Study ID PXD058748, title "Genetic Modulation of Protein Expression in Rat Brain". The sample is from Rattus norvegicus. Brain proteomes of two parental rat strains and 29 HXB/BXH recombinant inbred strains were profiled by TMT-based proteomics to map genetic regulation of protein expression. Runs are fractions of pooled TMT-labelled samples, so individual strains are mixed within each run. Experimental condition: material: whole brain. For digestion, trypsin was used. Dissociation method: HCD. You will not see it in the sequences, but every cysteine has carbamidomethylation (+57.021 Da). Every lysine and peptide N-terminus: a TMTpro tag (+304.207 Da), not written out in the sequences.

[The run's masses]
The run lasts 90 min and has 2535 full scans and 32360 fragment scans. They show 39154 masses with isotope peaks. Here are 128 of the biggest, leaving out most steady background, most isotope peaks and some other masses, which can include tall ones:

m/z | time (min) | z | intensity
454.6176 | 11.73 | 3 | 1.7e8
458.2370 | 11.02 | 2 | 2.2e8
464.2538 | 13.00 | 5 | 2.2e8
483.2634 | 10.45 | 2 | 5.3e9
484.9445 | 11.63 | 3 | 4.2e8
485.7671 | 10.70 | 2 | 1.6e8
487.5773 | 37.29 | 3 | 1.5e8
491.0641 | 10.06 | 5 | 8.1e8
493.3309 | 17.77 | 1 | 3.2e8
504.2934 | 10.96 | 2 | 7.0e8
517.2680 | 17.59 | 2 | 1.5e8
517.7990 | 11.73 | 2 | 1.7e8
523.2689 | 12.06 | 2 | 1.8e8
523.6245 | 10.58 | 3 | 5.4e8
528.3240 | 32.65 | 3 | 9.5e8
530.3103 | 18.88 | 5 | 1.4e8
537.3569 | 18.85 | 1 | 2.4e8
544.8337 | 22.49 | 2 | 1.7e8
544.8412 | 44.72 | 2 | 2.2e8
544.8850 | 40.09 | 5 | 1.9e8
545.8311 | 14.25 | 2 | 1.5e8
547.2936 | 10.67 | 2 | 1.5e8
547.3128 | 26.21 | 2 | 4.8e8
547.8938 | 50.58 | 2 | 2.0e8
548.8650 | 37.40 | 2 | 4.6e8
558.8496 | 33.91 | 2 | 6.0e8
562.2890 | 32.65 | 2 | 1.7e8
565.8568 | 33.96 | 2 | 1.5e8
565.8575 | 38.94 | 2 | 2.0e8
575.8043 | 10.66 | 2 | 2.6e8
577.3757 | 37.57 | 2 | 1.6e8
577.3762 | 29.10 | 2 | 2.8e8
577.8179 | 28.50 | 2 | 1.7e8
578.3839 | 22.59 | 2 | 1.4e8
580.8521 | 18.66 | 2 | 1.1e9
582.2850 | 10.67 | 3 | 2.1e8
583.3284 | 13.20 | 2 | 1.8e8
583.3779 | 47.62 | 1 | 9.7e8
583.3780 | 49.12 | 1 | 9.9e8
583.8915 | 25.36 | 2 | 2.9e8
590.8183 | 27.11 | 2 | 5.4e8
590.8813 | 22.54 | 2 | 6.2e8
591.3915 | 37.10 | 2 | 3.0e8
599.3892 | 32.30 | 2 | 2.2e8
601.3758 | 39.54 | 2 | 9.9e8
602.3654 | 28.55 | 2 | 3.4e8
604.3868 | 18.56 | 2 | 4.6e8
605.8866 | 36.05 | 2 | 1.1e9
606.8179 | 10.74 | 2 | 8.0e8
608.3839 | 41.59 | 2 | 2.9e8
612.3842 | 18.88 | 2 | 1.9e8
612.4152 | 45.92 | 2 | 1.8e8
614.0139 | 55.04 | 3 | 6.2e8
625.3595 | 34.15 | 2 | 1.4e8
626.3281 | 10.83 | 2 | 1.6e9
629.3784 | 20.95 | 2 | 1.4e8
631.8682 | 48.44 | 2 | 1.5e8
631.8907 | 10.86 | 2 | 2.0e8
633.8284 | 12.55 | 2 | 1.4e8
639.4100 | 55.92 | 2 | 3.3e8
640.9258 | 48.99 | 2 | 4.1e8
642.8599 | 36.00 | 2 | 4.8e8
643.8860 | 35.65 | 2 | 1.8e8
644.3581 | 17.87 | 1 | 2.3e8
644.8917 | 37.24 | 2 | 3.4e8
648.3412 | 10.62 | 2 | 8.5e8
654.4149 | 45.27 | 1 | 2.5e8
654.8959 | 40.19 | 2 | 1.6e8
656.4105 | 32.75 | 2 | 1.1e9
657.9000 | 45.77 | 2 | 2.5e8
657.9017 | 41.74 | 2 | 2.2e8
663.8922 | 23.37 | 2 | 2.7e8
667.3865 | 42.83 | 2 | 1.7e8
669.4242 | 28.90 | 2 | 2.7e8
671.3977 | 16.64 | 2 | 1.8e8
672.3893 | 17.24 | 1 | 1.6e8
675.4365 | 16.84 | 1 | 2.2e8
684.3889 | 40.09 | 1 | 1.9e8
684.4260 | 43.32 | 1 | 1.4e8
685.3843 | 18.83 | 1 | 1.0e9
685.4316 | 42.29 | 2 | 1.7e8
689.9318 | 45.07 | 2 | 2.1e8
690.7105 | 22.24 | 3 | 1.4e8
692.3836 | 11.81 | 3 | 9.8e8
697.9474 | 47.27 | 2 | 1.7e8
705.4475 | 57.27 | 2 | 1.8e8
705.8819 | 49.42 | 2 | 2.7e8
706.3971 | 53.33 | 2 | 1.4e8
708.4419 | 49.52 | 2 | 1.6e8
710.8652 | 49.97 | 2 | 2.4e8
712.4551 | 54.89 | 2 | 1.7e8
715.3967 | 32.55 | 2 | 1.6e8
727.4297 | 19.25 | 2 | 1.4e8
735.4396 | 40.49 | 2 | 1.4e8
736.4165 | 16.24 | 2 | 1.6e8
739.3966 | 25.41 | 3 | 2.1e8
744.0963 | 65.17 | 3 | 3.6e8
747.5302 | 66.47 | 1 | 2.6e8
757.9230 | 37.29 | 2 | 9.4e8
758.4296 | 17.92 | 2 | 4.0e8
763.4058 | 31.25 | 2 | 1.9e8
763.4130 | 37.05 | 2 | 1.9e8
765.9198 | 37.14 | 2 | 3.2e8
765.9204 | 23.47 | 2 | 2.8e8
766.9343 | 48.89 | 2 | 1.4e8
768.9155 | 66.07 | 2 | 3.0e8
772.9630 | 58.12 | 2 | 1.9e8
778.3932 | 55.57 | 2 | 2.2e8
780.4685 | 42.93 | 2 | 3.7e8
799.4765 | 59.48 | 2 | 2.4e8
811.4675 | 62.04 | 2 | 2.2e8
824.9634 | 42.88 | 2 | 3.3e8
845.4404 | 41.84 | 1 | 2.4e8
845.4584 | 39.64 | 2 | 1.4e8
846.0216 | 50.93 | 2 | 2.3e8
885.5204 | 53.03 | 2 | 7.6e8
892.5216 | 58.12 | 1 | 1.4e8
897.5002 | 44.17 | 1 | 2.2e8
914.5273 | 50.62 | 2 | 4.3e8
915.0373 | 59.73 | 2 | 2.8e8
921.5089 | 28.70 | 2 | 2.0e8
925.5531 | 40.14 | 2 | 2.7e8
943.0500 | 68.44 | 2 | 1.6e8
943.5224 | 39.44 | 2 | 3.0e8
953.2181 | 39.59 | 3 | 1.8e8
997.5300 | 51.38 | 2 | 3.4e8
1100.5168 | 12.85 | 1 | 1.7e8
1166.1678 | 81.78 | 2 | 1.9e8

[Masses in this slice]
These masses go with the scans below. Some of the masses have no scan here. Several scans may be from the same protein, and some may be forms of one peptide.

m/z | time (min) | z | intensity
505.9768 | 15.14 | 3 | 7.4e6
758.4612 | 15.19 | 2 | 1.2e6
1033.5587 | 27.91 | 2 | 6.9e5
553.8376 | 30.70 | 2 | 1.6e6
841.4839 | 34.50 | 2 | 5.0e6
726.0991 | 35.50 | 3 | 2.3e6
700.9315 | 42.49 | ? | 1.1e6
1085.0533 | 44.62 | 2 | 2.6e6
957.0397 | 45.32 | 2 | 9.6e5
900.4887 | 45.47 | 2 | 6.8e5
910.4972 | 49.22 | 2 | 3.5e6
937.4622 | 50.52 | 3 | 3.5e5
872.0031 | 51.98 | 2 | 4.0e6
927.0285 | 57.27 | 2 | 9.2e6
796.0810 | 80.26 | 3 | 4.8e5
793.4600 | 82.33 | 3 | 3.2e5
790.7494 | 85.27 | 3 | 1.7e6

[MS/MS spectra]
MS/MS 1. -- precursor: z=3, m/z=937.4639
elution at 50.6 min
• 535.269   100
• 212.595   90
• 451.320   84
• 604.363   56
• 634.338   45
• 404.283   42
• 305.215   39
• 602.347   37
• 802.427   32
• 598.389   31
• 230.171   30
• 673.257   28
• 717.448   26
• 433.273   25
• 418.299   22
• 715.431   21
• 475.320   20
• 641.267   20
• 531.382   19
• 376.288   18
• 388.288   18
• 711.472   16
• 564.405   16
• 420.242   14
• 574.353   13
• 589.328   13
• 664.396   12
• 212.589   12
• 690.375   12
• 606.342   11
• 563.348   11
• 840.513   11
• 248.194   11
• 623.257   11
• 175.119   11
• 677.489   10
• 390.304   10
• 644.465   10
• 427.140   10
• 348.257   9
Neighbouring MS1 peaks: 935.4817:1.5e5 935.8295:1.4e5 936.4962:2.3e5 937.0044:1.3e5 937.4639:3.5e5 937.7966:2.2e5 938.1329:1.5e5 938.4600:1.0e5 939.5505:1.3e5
Interpreted peaks:
m/z 451.320: y1
m/z 598.389: y2
m/z 711.472: y3
m/z 840.513: y4
m/z 420.242: b1
m/z 535.269: b2
m/z 634.338: b3
m/z 802.427: b5
m/z 606.342: a3
m/z 427.140: internal CHE
m/z 305.215: whole tag
Best hit: DDVPAPDGNSCQICHEIFK, 0.90
Source protein: E3 ubiquitin-protein ligase TTC3 (Ttc3, D3ZSP7)

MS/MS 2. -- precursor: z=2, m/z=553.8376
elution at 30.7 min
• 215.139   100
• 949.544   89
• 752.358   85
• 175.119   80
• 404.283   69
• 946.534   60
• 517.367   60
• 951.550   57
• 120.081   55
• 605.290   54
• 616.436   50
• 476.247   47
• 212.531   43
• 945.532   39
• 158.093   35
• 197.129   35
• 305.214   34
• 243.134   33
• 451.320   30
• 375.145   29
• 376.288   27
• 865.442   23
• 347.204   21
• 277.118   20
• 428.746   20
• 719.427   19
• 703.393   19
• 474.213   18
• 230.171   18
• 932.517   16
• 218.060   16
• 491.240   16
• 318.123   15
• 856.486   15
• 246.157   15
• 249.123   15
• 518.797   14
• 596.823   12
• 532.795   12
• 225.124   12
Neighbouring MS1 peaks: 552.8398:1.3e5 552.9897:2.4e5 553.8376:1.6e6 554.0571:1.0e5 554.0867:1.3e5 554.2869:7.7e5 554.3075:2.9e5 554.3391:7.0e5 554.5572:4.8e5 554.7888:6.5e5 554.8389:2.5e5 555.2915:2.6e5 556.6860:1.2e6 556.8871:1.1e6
Interpreted peaks:
m/z 175.119: y1
m/z 491.240: y4
m/z 703.393: y6
m/z 404.283: b1
m/z 517.367: b2
m/z 616.436: b3
m/z 158.093: y1-NH3
m/z 318.123: y2-NH3
m/z 375.145: y3-NH3
m/z 474.213: y4-NH3
m/z 376.288: a1
m/z 305.214: whole tag
Best hit: VIVVGCR, 0.95
Source protein: Quinone oxidoreductase (Cryz, Q6AYT0)

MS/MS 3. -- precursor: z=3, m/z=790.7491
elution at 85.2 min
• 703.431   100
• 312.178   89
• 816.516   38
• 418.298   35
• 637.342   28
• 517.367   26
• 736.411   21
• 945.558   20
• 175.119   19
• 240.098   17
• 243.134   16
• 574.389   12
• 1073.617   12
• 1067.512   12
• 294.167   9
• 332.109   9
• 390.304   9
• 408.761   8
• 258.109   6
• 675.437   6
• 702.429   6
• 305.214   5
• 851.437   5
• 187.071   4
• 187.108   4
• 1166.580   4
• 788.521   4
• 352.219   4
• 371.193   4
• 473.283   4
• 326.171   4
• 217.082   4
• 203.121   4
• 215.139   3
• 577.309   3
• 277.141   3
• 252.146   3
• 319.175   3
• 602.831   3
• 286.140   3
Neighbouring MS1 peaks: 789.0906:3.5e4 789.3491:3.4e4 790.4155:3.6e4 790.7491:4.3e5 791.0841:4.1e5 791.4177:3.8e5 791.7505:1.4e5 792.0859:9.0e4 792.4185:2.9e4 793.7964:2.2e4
Interpreted peaks:
m/z 175.119: y1
m/z 312.178: y2
m/z 637.342: y5
m/z 319.175: y5++
m/z 736.411: y6
m/z 851.437: y7
m/z 1067.512: y9
m/z 1166.580: y10
m/z 418.298: b1
m/z 517.367: b2
m/z 574.389: b3
m/z 703.431: b4
m/z 816.516: b5
m/z 945.558: b6
m/z 1073.617: b7
m/z 294.167: y2-H2O
m/z 390.304: a1
m/z 675.437: a4
m/z 788.521: a5
m/z 187.071: internal GE
m/z 187.108: internal VS
m/z 215.139: internal EL-CO
m/z 217.082: internal SE
m/z 240.098: internal EQ-H2O
m/z 243.134: internal EL
m/z 258.109: internal EQ
m/z 286.140: internal VGE
m/z 326.171: internal PLD
m/z 332.109: internal SED
m/z 371.193: internal LEQ
m/z 305.214: whole tag
Best hit: IVGELEQMVSEDVPLDHR, 0.99
Source protein: Vigilin (Hdlbp, Q9Z1A6)

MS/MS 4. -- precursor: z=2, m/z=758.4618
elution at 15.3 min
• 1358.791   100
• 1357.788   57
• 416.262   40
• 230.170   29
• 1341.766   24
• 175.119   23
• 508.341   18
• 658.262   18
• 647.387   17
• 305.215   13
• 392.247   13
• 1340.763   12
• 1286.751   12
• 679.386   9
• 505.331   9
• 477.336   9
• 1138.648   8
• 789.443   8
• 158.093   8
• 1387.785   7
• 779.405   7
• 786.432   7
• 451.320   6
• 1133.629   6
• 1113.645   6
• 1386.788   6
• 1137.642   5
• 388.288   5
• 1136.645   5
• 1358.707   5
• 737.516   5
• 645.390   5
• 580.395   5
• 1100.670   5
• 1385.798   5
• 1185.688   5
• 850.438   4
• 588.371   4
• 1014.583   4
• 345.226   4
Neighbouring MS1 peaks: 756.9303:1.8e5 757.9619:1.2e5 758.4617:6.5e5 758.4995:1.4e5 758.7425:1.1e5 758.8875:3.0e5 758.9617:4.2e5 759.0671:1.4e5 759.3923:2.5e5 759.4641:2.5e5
Interpreted peaks:
m/z 175.119: y1
m/z 345.226: y3
m/z 416.262: y4
m/z 779.405: y7
m/z 737.516: b1
m/z 1100.670: b4
m/z 158.093: y1-NH3
m/z 305.215: whole tag
Best hit: KYAEAVAR, 0.98
Source protein: Phosphoglycerate kinase 1 (Pgk1, P16617)

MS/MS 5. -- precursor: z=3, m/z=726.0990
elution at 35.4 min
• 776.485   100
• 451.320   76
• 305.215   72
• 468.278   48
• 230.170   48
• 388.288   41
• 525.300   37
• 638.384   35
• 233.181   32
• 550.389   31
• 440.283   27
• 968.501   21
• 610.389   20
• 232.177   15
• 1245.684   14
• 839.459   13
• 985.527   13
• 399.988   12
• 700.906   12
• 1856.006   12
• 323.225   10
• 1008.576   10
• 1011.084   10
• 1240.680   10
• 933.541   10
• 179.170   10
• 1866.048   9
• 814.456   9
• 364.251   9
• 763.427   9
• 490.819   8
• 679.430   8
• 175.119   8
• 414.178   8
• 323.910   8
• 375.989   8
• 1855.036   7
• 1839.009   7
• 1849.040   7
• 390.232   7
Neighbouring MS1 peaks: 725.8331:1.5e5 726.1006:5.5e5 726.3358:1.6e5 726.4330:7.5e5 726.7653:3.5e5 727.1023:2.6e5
Interpreted peaks:
m/z 451.320: y1
m/z 550.389: y2
m/z 679.430: y3
m/z 776.485: y4
m/z 468.278: b1
m/z 525.300: b2
m/z 638.384: b3
m/z 839.459: b5
m/z 968.501: b6
m/z 700.906: b7++
m/z 440.283: a1
m/z 610.389: a3
m/z 763.427: internal SNEK
m/z 305.215: whole tag
Best hit: YGISNEKPEVK, 0.99
Source protein: RNA polymerase II-associated factor 1 homolog (Paf1, Q4V886)

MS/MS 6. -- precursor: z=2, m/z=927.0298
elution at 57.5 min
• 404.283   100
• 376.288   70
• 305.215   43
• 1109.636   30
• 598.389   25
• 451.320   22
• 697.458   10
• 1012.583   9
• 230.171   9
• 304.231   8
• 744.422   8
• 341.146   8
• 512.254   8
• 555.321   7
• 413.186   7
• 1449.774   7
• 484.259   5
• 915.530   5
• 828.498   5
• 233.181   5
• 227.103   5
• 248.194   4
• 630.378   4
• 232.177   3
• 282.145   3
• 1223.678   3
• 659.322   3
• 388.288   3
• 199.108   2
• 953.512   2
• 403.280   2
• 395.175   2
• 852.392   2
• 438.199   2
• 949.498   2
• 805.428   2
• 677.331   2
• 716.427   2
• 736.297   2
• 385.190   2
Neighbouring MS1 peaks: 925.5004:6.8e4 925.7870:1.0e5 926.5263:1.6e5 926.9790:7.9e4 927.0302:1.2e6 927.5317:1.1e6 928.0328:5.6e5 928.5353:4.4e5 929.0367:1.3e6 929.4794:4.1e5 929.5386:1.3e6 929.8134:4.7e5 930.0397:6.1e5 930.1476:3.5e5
Interpreted peaks:
m/z 451.320: y1
m/z 598.389: y2
m/z 697.458: y3
m/z 828.498: y4
m/z 915.530: y5
m/z 1012.583: y6
m/z 1109.636: y7
m/z 555.321: y7++
m/z 1223.678: y8
m/z 1449.774: y10
m/z 404.283: b1
m/z 630.378: b3
m/z 744.422: b4
m/z 376.288: a1
m/z 716.427: a4
m/z 199.108: internal PE-CO
m/z 227.103: internal PE
m/z 282.145: internal PPS
m/z 341.146: internal PEN
m/z 413.186: internal PPSM
m/z 438.199: internal PENP
m/z 512.254: internal PPSMV
m/z 659.322: internal PPSMVF
m/z 305.215: whole tag
Best hit: VPENPPSMVFK, 0.99
Source protein: Transgelin (Tagln, P31232)

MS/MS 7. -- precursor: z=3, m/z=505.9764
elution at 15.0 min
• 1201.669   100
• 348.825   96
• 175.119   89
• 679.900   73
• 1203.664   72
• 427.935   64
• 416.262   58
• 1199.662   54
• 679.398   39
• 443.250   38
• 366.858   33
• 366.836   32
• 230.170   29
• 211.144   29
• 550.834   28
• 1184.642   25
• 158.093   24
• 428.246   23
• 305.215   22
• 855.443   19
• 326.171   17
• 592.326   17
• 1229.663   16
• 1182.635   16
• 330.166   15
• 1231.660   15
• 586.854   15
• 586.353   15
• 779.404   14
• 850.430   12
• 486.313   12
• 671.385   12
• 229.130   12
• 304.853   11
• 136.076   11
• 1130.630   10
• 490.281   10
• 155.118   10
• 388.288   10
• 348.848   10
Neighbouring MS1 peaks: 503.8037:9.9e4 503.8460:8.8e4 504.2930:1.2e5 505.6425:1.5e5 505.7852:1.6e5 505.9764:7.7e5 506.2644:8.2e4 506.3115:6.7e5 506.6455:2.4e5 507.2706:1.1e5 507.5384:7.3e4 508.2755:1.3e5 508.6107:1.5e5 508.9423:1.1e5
The same neutral mass as scan 4, at another charge and at about the same time. Recurring here: that scan's y1, y4 and y7.
Interpreted peaks:
m/z 175.119: y1
m/z 416.262: y4
m/z 779.404: y7
m/z 486.313: b3++
m/z 550.834: b4++
m/z 586.353: b5++
m/z 158.093: y1-NH3
m/z 229.130: y2-NH3
m/z 136.076: immonium Y
m/z 305.215: whole tag
m/z 586.854: b5++ M+1
Best hit: KYAEAVAR, 0.99
Source protein: Phosphoglycerate kinase 1 (Pgk1, P16617)

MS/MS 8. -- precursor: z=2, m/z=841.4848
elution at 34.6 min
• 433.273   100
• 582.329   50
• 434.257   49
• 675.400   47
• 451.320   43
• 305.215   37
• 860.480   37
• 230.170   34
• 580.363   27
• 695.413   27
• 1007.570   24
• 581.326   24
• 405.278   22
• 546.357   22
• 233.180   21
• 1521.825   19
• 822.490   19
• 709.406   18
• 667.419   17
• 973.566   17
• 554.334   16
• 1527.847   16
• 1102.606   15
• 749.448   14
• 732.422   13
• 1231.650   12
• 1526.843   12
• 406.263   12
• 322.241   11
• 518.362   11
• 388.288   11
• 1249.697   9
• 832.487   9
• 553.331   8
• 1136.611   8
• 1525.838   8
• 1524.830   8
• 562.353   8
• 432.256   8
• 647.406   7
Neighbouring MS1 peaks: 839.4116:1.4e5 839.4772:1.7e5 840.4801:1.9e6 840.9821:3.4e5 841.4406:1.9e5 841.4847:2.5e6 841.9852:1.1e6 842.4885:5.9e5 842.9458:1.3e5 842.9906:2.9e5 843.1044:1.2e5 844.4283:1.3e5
Interpreted peaks:
m/z 451.320: y1
m/z 580.363: y2
m/z 709.406: y3
m/z 822.490: y4
m/z 1007.570: y6
m/z 1136.611: y7
m/z 1249.697: y8
m/z 433.273: b1
m/z 546.357: b2
m/z 675.400: b3
m/z 732.422: b4
m/z 860.480: b5
m/z 973.566: b6
m/z 1102.606: b7
m/z 1231.650: b8
m/z 562.353: y2-H2O
m/z 405.278: a1
m/z 518.362: a2
m/z 647.406: a3
m/z 832.487: precursor-H2O++
m/z 305.215: whole tag
Best hit: QLEGQLEEK, 0.99
Source protein: Liprin-alpha-4 (Ppfia4, Q91Z80)

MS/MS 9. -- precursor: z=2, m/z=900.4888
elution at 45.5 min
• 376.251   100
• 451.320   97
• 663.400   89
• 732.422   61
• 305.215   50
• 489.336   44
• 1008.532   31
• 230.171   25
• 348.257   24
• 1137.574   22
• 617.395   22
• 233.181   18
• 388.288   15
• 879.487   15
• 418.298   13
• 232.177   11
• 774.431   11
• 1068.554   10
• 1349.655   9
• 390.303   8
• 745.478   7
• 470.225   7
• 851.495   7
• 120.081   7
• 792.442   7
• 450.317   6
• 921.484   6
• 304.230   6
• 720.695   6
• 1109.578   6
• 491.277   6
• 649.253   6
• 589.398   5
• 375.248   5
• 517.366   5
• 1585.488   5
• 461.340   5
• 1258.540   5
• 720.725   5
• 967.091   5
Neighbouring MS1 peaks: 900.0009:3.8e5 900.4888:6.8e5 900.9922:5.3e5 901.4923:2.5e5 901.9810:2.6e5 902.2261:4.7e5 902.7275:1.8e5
Interpreted peaks:
m/z 451.320: y1
m/z 663.400: y3
m/z 792.442: y4
m/z 921.484: y5
m/z 1068.554: y6
m/z 376.251: b1
m/z 489.336: b2
m/z 617.395: b3
m/z 732.422: b4
m/z 879.487: b5
m/z 1008.532: b6
m/z 1137.574: b7
m/z 1349.655: b9
m/z 774.431: y4-H2O
m/z 348.257: a1
m/z 461.340: a2
m/z 589.398: a3
m/z 851.495: a5
m/z 1109.578: a7
m/z 120.081: immonium F
m/z 305.215: whole tag
Best hit: ALQDFEEPDK, 0.99
Source protein: Activated CDC42 kinase 1 (Tnk2, Q5U2X5)

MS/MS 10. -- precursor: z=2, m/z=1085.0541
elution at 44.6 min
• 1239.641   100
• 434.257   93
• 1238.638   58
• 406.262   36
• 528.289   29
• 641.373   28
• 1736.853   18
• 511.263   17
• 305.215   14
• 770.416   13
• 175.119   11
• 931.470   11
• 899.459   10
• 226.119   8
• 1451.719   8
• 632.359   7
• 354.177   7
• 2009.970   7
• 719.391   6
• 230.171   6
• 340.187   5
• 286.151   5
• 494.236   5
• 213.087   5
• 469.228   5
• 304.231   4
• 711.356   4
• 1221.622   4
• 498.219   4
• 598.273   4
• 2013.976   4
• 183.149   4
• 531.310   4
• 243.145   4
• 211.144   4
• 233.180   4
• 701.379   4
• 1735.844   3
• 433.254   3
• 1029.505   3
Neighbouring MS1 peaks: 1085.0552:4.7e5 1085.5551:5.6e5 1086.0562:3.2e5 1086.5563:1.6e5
Interpreted peaks:
m/z 175.119: y1
m/z 528.289: y4
m/z 641.373: y5
m/z 770.416: y6
m/z 899.459: y7
m/z 1238.638: y10
m/z 1735.844: y15
m/z 434.257: b1
m/z 531.310: b2
m/z 632.359: b3
m/z 719.391: b4
m/z 931.470: b6
m/z 286.151: y2-NH3
m/z 511.263: y4-NH3
m/z 1221.622: y10-NH3
m/z 701.379: b4-H2O
m/z 406.262: a1
m/z 183.149: internal PL-CO
m/z 211.144: internal PL
m/z 213.087: internal PD
m/z 226.119: internal PQ
m/z 340.187: internal PLE
m/z 354.177: internal PQQ
m/z 469.228: internal PLEE
m/z 498.219: internal PTSPD
m/z 598.273: internal PLEEE
m/z 711.356: internal PLEEEL
m/z 305.215: whole tag
Best hit: EPTSPDPLEEELPQQR, 0.99
Source protein: Large ribosomal subunit protein uL23m (Mrpl23, Q63750)

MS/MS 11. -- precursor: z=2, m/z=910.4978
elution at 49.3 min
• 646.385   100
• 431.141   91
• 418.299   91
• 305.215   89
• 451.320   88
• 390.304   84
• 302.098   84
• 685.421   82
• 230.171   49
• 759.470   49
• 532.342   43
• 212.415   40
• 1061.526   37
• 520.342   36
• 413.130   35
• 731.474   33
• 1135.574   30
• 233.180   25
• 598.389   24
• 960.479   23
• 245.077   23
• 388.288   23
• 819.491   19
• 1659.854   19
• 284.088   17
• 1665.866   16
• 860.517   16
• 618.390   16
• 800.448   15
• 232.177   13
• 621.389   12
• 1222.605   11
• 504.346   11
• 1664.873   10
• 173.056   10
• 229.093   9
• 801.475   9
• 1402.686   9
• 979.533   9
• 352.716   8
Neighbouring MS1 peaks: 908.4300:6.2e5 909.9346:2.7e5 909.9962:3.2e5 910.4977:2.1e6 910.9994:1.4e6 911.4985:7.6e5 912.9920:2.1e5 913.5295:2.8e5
Interpreted peaks:
m/z 451.320: y1
m/z 598.389: y2
m/z 685.421: y3
m/z 800.448: y4
m/z 960.479: y5
m/z 1061.526: y6
m/z 1402.686: y9
m/z 418.299: b1
m/z 532.342: b2
m/z 646.385: b3
m/z 759.470: b4
m/z 860.517: b5
m/z 1135.574: b7
m/z 1222.605: b8
m/z 390.304: a1
m/z 504.346: a2
m/z 618.390: a3
m/z 731.474: a4
m/z 229.093: internal NN
m/z 305.215: whole tag
Best hit: INNITCDSFK, 0.99
Source protein: Phytanoyl-CoA hydroxylase-interacting protein-like (Phyhipl, Q6AYN4)

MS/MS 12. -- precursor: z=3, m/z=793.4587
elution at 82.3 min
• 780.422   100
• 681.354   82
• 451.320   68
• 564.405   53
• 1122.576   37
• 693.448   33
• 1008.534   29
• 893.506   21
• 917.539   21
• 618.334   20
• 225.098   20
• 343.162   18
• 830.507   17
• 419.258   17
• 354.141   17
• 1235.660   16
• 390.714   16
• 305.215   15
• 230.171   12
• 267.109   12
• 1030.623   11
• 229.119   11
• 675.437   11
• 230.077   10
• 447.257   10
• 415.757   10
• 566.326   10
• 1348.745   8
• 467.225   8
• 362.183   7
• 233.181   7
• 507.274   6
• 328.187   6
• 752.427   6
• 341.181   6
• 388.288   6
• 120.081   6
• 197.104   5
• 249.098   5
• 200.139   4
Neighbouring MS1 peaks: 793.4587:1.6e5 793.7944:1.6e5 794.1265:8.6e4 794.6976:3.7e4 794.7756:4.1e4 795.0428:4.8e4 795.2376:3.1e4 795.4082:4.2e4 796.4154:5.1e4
Interpreted peaks:
m/z 451.320: y1
m/z 564.405: y2
m/z 693.448: y3
m/z 830.507: y4
m/z 415.757: y4++
m/z 917.539: y5
m/z 1030.623: y6
m/z 419.258: b1
m/z 566.326: b2
m/z 681.354: b3
m/z 780.422: b4
m/z 893.506: b5
m/z 1008.534: b6
m/z 1122.576: b7
m/z 1235.660: b8
m/z 1348.745: b9
m/z 675.437: y3-H2O
m/z 752.427: a4
m/z 197.104: internal SH-CO
m/z 225.098: internal SH
m/z 229.119: internal ID
m/z 230.077: internal DN
m/z 249.098: internal HE-H2O
m/z 267.109: internal HE
m/z 328.187: internal DVI
m/z 343.162: internal IDN
m/z 354.141: internal SHE
m/z 467.225: internal ISHE
m/z 120.081: immonium F
m/z 305.215: whole tag
Best hit: NFDVIDNLIISHELK, 0.99
Source protein: Plexin C1 (Plxnc1, A0A8I5ZKT8)

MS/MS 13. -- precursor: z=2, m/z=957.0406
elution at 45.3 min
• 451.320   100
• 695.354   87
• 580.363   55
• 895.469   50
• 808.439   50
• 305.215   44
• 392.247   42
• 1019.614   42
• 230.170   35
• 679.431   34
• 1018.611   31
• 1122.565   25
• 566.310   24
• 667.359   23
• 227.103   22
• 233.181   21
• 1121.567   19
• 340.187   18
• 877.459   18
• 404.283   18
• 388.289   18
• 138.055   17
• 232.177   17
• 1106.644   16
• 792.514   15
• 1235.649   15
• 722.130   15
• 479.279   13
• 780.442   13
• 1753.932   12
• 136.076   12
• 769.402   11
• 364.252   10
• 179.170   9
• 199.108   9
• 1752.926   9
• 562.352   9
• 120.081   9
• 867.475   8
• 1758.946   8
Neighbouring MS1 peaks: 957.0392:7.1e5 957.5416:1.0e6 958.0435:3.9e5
Interpreted peaks:
m/z 451.320: y1
m/z 580.363: y2
m/z 679.431: y3
m/z 792.514: y4
m/z 1018.611: y6
m/z 392.247: b1
m/z 479.279: b2
m/z 566.310: b3
m/z 695.354: b4
m/z 808.439: b5
m/z 895.469: b6
m/z 1121.567: b8
m/z 562.352: y2-H2O
m/z 877.459: b6-H2O
m/z 364.252: a1
m/z 667.359: a4
m/z 780.442: a5
m/z 867.475: a6
m/z 199.108: internal PE-CO
m/z 227.103: internal PE
m/z 340.187: internal PEI
m/z 305.215: whole tag
m/z 1122.565: b8 M+1
Best hit: SSSELSPEIVEK, 0.99
Source protein: Serine/arginine repetitive matrix 2 (Srrm2, A0A8I6A2Y2)

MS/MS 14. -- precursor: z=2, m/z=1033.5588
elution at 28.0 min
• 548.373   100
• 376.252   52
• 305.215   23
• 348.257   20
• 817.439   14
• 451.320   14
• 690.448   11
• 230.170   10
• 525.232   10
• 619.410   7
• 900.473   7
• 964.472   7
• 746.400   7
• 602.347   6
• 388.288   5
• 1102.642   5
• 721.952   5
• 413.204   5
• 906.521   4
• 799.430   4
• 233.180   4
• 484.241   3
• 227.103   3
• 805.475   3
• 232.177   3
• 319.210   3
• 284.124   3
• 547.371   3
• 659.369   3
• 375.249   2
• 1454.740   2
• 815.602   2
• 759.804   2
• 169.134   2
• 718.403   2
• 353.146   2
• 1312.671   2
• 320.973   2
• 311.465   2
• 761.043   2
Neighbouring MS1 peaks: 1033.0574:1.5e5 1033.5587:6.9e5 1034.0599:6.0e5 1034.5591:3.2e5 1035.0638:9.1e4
Interpreted peaks:
m/z 451.320: y1
m/z 548.373: y2
m/z 619.410: y3
m/z 690.448: y4
m/z 805.475: y5
m/z 906.521: y6
m/z 1102.642: y8
m/z 376.252: b1
m/z 602.347: b3
m/z 659.369: b4
m/z 746.400: b5
m/z 817.439: b6
m/z 964.472: b7
m/z 799.430: b6-H2O
m/z 900.473: b7-CH4SO
m/z 1312.671: b11-CH4SO
m/z 1454.740: b13-CH4SO
m/z 348.257: a1
m/z 718.403: a5
m/z 227.103: internal PE
m/z 284.124: internal PEG
m/z 413.204: internal PVTD
m/z 484.241: internal PVTDA
m/z 305.215: whole tag
Best hit: APEGSAM[Oxidation]PVTDAAPK, 0.99
Source protein: Septin-9 (Septin9, Q9QZR6)

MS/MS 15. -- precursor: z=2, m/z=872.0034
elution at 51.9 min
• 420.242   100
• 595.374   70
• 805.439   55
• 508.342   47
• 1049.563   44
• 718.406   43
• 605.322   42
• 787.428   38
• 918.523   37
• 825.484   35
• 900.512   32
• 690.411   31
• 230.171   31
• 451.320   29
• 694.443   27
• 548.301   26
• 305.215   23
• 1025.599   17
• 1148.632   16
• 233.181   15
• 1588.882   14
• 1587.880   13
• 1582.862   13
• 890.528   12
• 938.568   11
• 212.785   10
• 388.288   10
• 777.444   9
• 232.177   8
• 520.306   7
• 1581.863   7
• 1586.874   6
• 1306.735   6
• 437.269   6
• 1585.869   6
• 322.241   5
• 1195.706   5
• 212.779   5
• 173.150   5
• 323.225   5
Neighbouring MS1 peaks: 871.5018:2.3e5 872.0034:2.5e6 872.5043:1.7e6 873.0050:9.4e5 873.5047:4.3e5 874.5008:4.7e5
Interpreted peaks:
m/z 451.320: y1
m/z 508.342: y2
m/z 595.374: y3
m/z 694.443: y4
m/z 825.484: y5
m/z 938.568: y6
m/z 1025.599: y7
m/z 1195.706: y9
m/z 420.242: b1
m/z 548.301: b2
m/z 605.322: b3
m/z 718.406: b4
m/z 805.439: b5
m/z 918.523: b6
m/z 1049.563: b7
m/z 1148.632: b8
m/z 1306.735: y10-NH3
m/z 787.428: b5-H2O
m/z 900.512: b6-H2O
m/z 520.306: a2
m/z 690.411: a4
m/z 777.444: a5
m/z 890.528: a6
m/z 305.215: whole tag
Best hit: DQGLSIMVSGK, 0.99
Source protein: Vigilin (Hdlbp, Q9Z1A6)

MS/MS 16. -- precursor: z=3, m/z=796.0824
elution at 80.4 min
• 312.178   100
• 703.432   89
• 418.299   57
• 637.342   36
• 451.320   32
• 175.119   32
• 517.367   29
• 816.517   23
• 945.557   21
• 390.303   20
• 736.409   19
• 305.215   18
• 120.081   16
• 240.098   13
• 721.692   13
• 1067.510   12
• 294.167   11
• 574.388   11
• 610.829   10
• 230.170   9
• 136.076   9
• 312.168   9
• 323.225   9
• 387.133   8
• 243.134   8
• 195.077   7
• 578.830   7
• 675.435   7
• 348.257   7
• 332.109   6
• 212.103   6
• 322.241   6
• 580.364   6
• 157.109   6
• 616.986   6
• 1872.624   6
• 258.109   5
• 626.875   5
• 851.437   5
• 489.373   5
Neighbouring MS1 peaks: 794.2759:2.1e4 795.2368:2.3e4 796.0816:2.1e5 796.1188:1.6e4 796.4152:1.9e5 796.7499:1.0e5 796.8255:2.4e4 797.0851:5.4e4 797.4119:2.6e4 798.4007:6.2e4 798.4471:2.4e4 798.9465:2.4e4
Relative to scan 3, the neutral mass is about 16.00 Da heavier. Shared peaks include scan 3's b5, b6, y1, y2, y5, y6, y7 and y9.
Interpreted peaks:
m/z 175.119: y1
m/z 312.178: y2
m/z 637.342: y5
m/z 736.409: y6
m/z 851.437: y7
m/z 1067.510: y9
m/z 418.299: b1
m/z 517.367: b2
m/z 574.388: b3
m/z 703.432: b4
m/z 816.517: b5
m/z 945.557: b6
m/z 157.109: y1-H2O
m/z 294.167: y2-H2O
m/z 390.303: a1
m/z 489.373: a2
m/z 675.435: a4
m/z 240.098: internal EQ-H2O
m/z 243.134: internal EL
m/z 258.109: internal EQ
m/z 332.109: internal SED
m/z 305.215: whole tag
Best hit: IVGELEQM[Oxidation]VSEDVPLDHR, 0.99
Source protein: Vigilin (Hdlbp, Q9Z1A6)

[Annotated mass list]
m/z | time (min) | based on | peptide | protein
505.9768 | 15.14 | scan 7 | KYAEAVAR | Pgk1
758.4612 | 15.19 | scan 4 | KYAEAVAR | Pgk1
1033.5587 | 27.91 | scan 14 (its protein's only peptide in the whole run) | APEGSAM[Oxidation]PVTDAAPK | Septin9 (rests on one peptide)
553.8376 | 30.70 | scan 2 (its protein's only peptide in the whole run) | VIVVGCR | Cryz (rests on one peptide)
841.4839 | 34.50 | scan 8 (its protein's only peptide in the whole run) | QLEGQLEEK | Ppfia4 (rests on one peptide)
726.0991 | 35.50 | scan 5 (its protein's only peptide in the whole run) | YGISNEKPEVK | Paf1 (rests on one peptide)
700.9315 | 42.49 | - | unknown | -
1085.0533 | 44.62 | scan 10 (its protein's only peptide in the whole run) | EPTSPDPLEEELPQQR | Mrpl23 (rests on one peptide)
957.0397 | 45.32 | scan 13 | SSSELSPEIVEK | Srrm2
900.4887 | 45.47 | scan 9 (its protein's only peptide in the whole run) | ALQDFEEPDK | Tnk2 (rests on one peptide)
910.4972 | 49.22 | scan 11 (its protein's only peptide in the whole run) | INNITCDSFK | Phyhipl (rests on one peptide)
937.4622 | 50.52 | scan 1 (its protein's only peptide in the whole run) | DDVPAPDGNSCQICHEIFK | Ttc3 (rests on one peptide)
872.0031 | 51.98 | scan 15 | DQGLSIMVSGK | Hdlbp
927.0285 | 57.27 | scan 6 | VPENPPSMVFK | Tagln
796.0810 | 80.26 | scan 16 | IVGELEQM[Oxidation]VSEDVPLDHR | Hdlbp
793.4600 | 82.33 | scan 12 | NFDVIDNLIISHELK | Plxnc1
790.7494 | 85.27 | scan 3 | IVGELEQMVSEDVPLDHR | Hdlbp

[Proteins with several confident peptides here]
- Scans 3, 15 and 16: 2 peptides of Vigilin (Hdlbp, Q9Z1A6). These scans cover residues 122-132 and 1120-1137 of its 1268 residues.